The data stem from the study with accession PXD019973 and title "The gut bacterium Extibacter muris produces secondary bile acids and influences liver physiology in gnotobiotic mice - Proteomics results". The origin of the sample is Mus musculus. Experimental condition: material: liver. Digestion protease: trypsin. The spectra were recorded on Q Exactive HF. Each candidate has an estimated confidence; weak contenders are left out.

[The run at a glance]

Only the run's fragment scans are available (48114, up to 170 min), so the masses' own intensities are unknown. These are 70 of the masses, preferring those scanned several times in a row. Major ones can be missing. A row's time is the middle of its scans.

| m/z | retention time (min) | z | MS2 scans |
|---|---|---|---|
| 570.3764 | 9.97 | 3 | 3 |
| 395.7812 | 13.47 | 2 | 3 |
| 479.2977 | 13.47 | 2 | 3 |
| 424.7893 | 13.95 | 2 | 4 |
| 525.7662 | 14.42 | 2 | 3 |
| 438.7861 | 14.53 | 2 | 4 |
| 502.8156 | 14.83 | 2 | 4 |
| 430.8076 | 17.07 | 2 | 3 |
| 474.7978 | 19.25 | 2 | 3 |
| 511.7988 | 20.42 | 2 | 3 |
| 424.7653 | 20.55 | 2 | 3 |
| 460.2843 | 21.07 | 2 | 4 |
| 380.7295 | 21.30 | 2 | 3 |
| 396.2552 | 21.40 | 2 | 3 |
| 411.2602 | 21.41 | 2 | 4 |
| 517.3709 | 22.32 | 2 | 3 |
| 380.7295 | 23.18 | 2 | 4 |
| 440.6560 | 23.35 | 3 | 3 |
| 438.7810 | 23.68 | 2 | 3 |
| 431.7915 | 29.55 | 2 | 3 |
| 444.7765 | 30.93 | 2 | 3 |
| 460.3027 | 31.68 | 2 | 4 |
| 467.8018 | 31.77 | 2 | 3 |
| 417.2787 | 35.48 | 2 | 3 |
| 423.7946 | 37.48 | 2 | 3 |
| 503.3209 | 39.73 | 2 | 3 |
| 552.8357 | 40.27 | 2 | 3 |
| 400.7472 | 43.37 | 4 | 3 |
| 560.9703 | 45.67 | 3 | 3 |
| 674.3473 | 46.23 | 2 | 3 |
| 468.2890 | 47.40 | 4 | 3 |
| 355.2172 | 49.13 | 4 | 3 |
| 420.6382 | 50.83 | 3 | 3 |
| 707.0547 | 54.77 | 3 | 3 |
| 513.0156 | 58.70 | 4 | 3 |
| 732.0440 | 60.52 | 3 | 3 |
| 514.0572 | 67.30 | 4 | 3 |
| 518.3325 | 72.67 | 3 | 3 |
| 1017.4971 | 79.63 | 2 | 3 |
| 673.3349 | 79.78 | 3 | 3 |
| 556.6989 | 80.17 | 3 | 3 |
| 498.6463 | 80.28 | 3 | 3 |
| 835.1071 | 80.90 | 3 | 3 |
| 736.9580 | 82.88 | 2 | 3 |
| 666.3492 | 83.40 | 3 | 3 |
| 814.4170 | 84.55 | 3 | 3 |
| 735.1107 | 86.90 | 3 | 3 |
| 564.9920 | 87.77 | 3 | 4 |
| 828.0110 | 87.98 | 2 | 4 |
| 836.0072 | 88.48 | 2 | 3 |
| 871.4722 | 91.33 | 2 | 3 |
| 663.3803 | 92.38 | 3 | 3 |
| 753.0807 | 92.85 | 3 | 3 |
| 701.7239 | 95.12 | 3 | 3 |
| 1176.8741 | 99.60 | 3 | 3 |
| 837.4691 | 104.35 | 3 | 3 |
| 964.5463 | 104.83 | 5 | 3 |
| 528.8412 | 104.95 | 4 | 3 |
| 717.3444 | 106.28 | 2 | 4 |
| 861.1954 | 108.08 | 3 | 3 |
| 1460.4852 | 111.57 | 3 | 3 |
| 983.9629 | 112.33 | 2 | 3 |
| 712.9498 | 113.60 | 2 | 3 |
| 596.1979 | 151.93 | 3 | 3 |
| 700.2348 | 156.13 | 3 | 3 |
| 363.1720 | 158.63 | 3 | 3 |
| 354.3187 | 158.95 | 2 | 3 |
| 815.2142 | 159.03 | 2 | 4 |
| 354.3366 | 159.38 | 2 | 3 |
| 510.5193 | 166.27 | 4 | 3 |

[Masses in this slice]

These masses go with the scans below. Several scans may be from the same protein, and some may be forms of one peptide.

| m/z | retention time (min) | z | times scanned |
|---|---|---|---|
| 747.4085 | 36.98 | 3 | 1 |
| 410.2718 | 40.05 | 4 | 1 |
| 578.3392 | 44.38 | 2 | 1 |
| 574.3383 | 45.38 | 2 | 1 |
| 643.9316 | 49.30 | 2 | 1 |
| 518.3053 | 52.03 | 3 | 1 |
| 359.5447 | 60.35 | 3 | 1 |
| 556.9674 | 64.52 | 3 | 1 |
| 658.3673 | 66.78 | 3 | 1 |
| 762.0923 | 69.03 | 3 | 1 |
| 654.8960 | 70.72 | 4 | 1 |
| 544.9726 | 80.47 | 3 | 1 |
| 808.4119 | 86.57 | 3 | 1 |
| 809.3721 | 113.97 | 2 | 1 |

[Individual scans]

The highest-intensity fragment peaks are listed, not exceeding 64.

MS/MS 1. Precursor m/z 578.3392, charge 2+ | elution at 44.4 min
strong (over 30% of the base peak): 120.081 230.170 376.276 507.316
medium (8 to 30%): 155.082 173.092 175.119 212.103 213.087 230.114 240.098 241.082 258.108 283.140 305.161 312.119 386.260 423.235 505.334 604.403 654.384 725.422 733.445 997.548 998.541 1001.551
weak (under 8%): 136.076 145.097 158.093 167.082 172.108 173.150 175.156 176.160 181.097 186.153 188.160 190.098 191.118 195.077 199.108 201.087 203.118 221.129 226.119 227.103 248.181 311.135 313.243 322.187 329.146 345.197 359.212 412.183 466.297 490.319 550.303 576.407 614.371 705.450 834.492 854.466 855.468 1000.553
Labelled peaks:
  175.119 y1
  322.187 y2
  423.235 y3
  505.334 b2
  604.403 b3
  733.445 b4
  834.492 b5
  158.093 y1-NH3
  305.161 y2-NH3
  576.407 a3
  705.450 a4
  120.081 imm(F)
  230.170 intact tag
Matches: {"FK(tmt)VETFR": 0.95}

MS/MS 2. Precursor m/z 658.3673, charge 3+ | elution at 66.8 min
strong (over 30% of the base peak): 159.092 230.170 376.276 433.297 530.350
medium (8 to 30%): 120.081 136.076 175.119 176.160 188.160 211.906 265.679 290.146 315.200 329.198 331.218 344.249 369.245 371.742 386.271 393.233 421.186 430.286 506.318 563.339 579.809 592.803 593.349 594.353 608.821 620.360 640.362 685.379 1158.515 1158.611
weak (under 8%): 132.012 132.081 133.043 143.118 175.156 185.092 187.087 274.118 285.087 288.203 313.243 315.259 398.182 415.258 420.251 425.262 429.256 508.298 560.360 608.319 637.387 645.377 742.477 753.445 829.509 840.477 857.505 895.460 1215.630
Labelled peaks:
  376.276 y1
  433.297 y2
  530.350 y3
  265.679 y3(2+)
  645.377 y4
  386.271 b1
  329.198 b4(2+)
  857.505 b6
  429.256 b6(2+)
  1158.611 b8
  579.809 b8(2+)
  1215.630 b9
  608.319 b9(2+)
  640.362 b4-NH3
  753.445 b5-NH3
  840.477 b6-NH3
  420.251 b6-H2O(2+)
  829.509 a6
  185.092 int(PS)
  274.118 int(SW)
  159.092 imm(W)
  230.170 intact tag
  608.821 b9(2+)+i
Matches: {"(tmt)-RPSSISWDGLDPGK(tmt)": 0.99}

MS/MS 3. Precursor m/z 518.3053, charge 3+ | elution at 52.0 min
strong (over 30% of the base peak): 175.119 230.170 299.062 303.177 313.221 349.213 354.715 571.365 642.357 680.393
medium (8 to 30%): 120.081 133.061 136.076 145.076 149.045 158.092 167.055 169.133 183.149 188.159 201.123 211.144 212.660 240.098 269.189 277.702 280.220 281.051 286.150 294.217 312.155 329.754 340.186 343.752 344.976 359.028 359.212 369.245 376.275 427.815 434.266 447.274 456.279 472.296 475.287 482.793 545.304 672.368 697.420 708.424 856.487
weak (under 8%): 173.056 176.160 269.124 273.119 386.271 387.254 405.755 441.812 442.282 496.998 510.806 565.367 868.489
Labelled peaks:
  175.119 y1
  303.177 y2
  545.304 y4
  642.357 y5
  856.487 y7
  386.271 b1
  697.420 b4
  349.213 b4(2+)
  405.755 b5(2+)
  456.279 b6(2+)
  158.092 y1-NH3
  286.150 y2-NH3
  565.367 b3-NH3
  680.393 b4-NH3
  447.274 b6-H2O(2+)
  312.155 int(PVD)
  340.186 int(PLE)
  230.170 intact tag
Matches: {"(tmt)-RPVDITPLEQR": 0.99}

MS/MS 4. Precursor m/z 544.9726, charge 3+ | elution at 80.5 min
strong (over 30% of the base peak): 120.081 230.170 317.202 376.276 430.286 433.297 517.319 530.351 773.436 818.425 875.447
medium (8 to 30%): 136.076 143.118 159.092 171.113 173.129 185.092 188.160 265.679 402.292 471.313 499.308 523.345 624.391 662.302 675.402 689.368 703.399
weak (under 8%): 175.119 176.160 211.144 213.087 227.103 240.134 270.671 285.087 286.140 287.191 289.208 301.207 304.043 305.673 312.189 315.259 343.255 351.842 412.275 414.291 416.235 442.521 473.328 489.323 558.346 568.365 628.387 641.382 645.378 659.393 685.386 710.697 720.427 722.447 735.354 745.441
Compared with scan 2, the neutral mass is about 340.18 Da lighter. Recurring here: that scan's y1, y2, y3, y3(2+) and y4. Shifted by that mass: that scan's b6 to 517.319 (b3 here), b8 to 818.425 (b5 here), b9 to 875.447 (b6 here).
Labelled peaks:
  376.276 y1
  433.297 y2
  530.351 y3
  265.679 y3(2+)
  645.378 y4
  317.202 b1
  430.286 b2
  517.319 b3
  703.399 b4
  818.425 b5
  875.447 b6
  412.275 b2-H2O
  499.308 b3-H2O
  685.386 b4-H2O
  289.208 a1
  402.292 a2
  489.323 a3
  675.402 a4
  143.118 int(GL-CO)
  171.113 int(GL)
  185.092 int(DP-CO)
  213.087 int(DP)
  286.140 int(DGL)
  159.092 imm(W)
  230.170 intact tag
Matches: {"(tmt)-SISWDGLDPGK(tmt)": 0.99}

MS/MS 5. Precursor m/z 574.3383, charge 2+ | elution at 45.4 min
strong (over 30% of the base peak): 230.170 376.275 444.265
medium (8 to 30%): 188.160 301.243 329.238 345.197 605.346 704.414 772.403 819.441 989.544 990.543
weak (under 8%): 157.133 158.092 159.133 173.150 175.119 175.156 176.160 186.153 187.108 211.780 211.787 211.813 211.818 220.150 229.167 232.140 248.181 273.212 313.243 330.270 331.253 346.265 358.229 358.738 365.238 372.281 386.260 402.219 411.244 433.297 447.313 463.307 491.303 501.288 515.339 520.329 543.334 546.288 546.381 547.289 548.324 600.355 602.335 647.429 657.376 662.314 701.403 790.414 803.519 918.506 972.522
Labelled peaks:
  376.275 y1
  491.303 y2
  548.324 y3
  605.346 y4
  704.414 y5
  819.441 y6
  329.238 b1
  444.265 b2
  543.334 b3
  600.355 b4
  657.376 b5
  772.403 b6
  301.243 a1
  515.339 a3
  230.170 intact tag
Matches: {"(tmt)-VDVGGDK(tmt)": 0.99}

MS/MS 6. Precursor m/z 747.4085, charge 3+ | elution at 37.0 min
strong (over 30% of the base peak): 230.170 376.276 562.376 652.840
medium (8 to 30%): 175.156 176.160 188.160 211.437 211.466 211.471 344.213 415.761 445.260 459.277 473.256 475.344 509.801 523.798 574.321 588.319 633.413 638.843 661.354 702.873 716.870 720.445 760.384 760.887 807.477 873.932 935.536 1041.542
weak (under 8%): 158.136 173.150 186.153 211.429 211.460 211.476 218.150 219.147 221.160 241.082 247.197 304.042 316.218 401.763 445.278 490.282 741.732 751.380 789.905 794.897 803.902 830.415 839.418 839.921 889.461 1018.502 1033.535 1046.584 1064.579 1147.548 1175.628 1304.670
Labelled peaks: none
Matches: unknown
Part of the spectrum fits: (tmt)-NEK(tmt)SEEEQSSASVK(tmt)/3 at m/z 747.07, with y1 376.276, b2 473.256, y2 475.344, y3 562.376, y4 633.413, y5 720.445, y6 807.477, y7 935.536, b5 1046.584, y8 1064.579, b6 1175.628, b7 1304.670

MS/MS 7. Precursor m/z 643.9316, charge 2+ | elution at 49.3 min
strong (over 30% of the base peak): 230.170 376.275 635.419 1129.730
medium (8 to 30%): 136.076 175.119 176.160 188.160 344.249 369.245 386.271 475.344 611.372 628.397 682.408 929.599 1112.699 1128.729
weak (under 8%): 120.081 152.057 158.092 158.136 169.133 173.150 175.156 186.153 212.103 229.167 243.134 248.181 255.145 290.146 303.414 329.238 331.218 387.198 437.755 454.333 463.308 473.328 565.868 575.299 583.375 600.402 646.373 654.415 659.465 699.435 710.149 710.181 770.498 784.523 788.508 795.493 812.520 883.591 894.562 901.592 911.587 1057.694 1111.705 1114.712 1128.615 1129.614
Labelled peaks:
  376.275 y1
  475.344 y2
  659.465 y4
  788.508 y5
  901.592 y6
  386.271 b1
  628.397 b3
  699.435 b4
  812.520 b5
  911.587 b6
  770.498 y5-H2O
  611.372 b3-NH3
  682.408 b4-NH3
  795.493 b5-NH3
  894.562 b6-NH3
  600.402 a3
  784.523 a5
  883.591 a6
  635.419 precursor-NH3(2+)
  230.170 intact tag
Matches: {"(tmt)-RIEAIVK(tmt)": 0.99}

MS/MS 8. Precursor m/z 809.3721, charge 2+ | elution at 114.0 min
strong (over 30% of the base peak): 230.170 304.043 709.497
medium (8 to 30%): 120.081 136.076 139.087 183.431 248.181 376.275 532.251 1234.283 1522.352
Labelled peaks: none
Matches: no peptide assigned

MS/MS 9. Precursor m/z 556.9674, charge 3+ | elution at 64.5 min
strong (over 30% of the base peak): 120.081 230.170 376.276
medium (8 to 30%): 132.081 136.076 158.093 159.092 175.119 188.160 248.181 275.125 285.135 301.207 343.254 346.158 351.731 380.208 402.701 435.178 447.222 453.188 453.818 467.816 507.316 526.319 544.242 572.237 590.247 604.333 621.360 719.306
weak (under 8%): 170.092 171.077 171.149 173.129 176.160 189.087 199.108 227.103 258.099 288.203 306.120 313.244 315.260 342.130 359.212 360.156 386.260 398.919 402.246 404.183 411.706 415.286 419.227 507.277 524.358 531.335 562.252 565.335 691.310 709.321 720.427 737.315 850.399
Labelled peaks:
  376.276 y1
  507.316 y2
  621.360 y3
  720.427 y4
  453.188 b3
  590.247 b4
  737.315 b5
  850.399 b6
  604.333 y3-NH3
  435.178 b3-H2O
  572.237 b4-H2O
  719.306 b5-H2O
  360.156 b5-H2O(2+)
  562.252 a4
  709.321 a5
  275.125 int(HH)
  285.135 int(HF)
  120.081 imm(F)
  159.092 imm(W)
  230.170 intact tag
Matches: {"EWHHFLVVNMK(tmt)": 0.99}

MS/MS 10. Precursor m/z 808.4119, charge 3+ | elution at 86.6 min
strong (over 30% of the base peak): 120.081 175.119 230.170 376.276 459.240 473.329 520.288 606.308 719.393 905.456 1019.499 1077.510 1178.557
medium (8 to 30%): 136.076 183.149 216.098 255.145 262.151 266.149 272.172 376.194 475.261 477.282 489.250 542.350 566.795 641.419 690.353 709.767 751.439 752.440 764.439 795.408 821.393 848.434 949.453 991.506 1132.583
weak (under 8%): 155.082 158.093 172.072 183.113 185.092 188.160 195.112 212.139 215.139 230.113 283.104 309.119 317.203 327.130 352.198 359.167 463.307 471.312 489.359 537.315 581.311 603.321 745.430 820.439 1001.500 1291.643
Labelled peaks:
  175.119 y1
  262.151 y2
  376.194 y3
  475.261 y4
  603.321 y5
  690.353 y6
  821.393 y7
  949.453 y8
  1077.510 y10
  1178.557 y11
  1291.643 y12
  459.240 b3
  606.308 b4
  719.393 b5
  848.434 b6
  905.456 b7
  1019.499 b8
  1132.583 b9
  158.093 y1-NH3
  359.167 y3-NH3
  820.439 a6
  991.506 a8
  172.072 int(GN)
  215.139 int(IT)
  216.098 int(SQ)
  230.113 int(TGA)
  120.081 imm(F)
  230.170 intact tag
Matches: {"(tmt)-GGDFLEGNIITGAQMSQVNSR": 0.99}

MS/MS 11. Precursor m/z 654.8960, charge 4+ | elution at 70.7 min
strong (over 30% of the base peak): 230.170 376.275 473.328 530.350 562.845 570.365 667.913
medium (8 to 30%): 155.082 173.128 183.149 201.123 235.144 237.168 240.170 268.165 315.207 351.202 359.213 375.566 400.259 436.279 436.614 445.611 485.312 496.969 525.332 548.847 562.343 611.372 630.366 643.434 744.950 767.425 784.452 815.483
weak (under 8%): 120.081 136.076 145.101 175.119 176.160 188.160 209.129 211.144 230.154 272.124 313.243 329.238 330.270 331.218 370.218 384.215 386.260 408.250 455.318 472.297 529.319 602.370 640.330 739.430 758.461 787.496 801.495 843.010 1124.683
Labelled peaks:
  376.275 y1
  473.328 y2
  237.168 y2(2+)
  530.350 y3
  643.434 y4
  758.461 y5
  815.483 y6
  359.213 b1
  472.297 b2
  529.319 b3
  630.366 b4
  767.425 b5
  384.215 b5(2+)
  1124.683 b6
  562.845 b6(2+)
  375.566 b6(3+)
  611.372 b7(2+)
  667.913 b8(2+)
  445.611 b8(3+)
  744.950 b10(2+)
  496.969 b10(3+)
  801.495 b11(2+)
  455.318 y2-H2O
  602.370 b7-H2O(2+)
  843.010 b12-H2O(2+)
  331.218 a1
  739.430 a5
  155.082 int(PG)
  173.128 int(TV-CO)
  183.149 int(PL-CO)
  201.123 int(TV)
  211.144 int(PL)
  268.165 int(LPG)
  272.124 int(VGD)
  230.170 intact tag
Matches: {"(tmt)-EIGTHK(tmt)PLPGITVGDIGPK(tmt)": 0.99}

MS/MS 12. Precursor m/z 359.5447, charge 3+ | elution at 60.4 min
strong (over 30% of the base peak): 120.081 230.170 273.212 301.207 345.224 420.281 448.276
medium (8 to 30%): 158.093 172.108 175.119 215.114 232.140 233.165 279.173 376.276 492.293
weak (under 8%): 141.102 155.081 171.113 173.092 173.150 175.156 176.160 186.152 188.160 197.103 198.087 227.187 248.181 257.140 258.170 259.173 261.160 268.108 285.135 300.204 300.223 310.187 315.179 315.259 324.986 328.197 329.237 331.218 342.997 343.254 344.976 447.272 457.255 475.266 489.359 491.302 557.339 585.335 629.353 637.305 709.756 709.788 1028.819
Labelled peaks:
  175.119 y1
  232.140 y2
  345.224 y3
  492.293 y4
  629.353 y5
  315.179 y5(2+)
  301.207 b1
  448.276 b2
  585.335 b3
  158.093 y1-NH3
  215.114 y2-NH3
  328.197 y3-NH3
  475.266 y4-NH3
  273.212 a1
  420.281 a2
  557.339 a3
  171.113 int(LG)
  233.165 int(FL-CO)
  257.140 int(FH-CO)
  261.160 int(FL)
  285.135 int(FH)
  120.081 imm(F)
  230.170 intact tag
Matches: {"(tmt)-AFHFLGR": 0.99}

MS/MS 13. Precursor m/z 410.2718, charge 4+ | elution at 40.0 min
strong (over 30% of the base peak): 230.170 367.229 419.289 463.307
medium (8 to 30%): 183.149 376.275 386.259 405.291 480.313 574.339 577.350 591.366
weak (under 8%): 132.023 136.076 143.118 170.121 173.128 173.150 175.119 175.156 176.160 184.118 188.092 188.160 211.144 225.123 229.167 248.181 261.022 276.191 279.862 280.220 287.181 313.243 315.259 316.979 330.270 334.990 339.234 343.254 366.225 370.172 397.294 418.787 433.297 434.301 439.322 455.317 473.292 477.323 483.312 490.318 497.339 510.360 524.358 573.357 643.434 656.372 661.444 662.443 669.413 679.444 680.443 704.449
Labelled peaks:
  376.275 y1
  463.307 y2
  591.366 y3
  704.449 y4
  367.229 b1
  184.118 b1(2+)
  480.313 b2
  419.289 b3(2+)
  279.862 b3(3+)
  524.358 b5(2+)
  573.357 y3-H2O
  574.339 y3-NH3
  287.181 y3-H2O(2+)
  339.234 a1
  230.170 intact tag
Matches: {"(tmt)-HLK(tmt)PLQSK(tmt)": 0.99}

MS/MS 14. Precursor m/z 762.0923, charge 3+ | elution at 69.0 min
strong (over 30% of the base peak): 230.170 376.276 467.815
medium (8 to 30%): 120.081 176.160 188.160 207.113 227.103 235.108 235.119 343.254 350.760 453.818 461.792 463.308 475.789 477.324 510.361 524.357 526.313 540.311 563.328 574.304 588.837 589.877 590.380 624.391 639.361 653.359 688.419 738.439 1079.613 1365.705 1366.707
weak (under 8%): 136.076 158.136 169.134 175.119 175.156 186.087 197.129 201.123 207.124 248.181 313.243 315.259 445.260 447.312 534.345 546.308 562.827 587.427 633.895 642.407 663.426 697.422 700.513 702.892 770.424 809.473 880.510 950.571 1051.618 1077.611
Labelled peaks:
  376.276 y1
  477.324 y2
  624.391 y3
  738.439 y4
  809.473 y5
  880.510 y6
  587.427 b1
  950.571 b4
  475.789 b4(2+)
  1079.613 b5
  540.311 b5(2+)
  588.837 b6(2+)
  653.359 b7(2+)
  702.892 b8(2+)
  1051.618 a5
  120.081 imm(F)
  230.170 intact tag
Matches: {"(tmt)-K(tmt)FSEEPEVAANFTK(tmt)": 0.90}

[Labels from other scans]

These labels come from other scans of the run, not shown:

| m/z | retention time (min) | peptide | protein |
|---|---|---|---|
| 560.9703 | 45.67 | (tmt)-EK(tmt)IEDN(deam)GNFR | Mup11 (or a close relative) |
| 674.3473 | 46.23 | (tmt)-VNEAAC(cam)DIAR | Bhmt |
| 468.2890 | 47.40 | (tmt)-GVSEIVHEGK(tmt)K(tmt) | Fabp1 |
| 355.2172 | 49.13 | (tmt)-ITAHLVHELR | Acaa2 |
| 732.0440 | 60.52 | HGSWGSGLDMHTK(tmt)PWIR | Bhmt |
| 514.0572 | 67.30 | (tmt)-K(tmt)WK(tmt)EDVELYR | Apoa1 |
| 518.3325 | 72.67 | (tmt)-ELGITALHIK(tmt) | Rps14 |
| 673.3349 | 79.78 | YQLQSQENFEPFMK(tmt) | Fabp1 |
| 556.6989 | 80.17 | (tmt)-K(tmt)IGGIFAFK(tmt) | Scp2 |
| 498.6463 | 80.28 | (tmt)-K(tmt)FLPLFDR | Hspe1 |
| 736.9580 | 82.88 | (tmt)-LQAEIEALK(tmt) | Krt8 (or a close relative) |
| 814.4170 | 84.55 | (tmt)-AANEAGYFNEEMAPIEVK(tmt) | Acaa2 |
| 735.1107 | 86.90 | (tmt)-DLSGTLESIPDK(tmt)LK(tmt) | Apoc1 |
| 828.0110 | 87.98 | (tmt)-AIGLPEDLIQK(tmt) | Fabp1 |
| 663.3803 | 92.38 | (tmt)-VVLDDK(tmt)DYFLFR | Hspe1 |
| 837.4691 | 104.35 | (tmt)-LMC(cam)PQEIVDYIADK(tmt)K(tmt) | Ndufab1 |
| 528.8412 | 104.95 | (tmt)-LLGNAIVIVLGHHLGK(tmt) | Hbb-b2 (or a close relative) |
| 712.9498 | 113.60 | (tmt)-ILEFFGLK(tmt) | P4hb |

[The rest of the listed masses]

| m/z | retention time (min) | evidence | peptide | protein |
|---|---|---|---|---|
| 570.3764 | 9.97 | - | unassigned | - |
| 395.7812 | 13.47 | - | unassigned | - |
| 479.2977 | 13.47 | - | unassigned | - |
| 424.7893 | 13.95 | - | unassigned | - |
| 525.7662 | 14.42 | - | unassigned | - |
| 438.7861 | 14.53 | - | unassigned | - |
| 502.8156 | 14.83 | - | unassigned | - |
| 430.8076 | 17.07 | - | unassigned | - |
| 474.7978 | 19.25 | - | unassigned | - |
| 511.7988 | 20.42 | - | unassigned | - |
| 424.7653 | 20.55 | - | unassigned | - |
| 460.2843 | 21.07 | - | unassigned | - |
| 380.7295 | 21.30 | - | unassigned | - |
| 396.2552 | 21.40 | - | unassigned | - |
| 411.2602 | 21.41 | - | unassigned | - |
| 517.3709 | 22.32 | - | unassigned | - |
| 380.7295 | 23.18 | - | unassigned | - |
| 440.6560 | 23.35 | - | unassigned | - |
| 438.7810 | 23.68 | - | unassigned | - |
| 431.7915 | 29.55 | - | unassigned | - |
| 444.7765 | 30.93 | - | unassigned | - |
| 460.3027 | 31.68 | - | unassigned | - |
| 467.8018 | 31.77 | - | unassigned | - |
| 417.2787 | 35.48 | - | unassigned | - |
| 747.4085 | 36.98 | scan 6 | unassigned | - |
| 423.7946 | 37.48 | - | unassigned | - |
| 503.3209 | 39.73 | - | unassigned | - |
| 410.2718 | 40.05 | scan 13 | (tmt)-HLK(tmt)PLQSK(tmt) | Acox1 |
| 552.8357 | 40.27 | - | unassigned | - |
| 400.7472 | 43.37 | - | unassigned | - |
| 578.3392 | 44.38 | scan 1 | FK(tmt)VETFR | Pebp1 |
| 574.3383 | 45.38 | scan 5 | (tmt)-VDVGGDK(tmt) | Cstb |
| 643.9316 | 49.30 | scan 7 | (tmt)-RIEAIVK(tmt) | Ndufv2 |
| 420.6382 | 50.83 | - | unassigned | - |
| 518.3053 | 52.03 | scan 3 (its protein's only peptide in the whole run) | (tmt)-RPVDITPLEQR | Ccdc90b (rests on one peptide) |
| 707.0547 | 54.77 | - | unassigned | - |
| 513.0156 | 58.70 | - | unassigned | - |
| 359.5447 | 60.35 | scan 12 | (tmt)-AFHFLGR | Acox1 |
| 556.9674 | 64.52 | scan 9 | EWHHFLVVNMK(tmt) | Pebp1 (or a close relative) |
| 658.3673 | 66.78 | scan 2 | (tmt)-RPSSISWDGLDPGK(tmt) | Pebp1 |
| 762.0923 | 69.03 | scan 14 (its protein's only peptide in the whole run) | (tmt)-K(tmt)FSEEPEVAANFTK(tmt) | Nop56 (rests on one peptide) |
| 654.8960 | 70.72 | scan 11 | (tmt)-EIGTHK(tmt)PLPGITVGDIGPK(tmt) | Acox1 |
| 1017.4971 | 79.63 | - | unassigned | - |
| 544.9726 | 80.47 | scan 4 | (tmt)-SISWDGLDPGK(tmt) | Pebp1 (or a close relative) |
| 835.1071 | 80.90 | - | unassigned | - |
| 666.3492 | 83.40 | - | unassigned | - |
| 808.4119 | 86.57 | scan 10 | (tmt)-GGDFLEGNIITGAQMSQVNSR | Acox1 |
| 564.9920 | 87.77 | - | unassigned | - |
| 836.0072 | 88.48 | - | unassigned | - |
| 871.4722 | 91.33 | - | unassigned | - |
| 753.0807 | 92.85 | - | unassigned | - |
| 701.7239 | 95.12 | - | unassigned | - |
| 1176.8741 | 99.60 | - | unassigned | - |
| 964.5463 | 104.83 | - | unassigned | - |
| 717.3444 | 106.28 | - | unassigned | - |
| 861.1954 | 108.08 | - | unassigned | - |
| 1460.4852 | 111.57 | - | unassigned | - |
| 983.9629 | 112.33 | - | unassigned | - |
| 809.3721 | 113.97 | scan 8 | unassigned | - |
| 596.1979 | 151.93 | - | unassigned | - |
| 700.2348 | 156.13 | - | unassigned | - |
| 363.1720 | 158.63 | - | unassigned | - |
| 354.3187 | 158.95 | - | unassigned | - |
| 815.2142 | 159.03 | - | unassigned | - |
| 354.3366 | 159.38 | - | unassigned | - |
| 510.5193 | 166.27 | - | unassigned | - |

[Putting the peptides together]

- Scans 1, 2, 4 and 9: 4 peptides of Phosphatidylethanolamine-binding protein 1 (Pebp1, P70296). These scans cover residues 49-62, 83-93 and 149-155 of its 187 residues. 2 of the peptides could also come from a close relative.
- Scans 10, 11, 12 and 13: 4 peptides of Peroxisomal acyl-coenzyme A oxidase 1 (Acox1, Q9R0H0). These scans cover residues 211-229, 340-346, 571-591 and 653-660 of its 661 residues.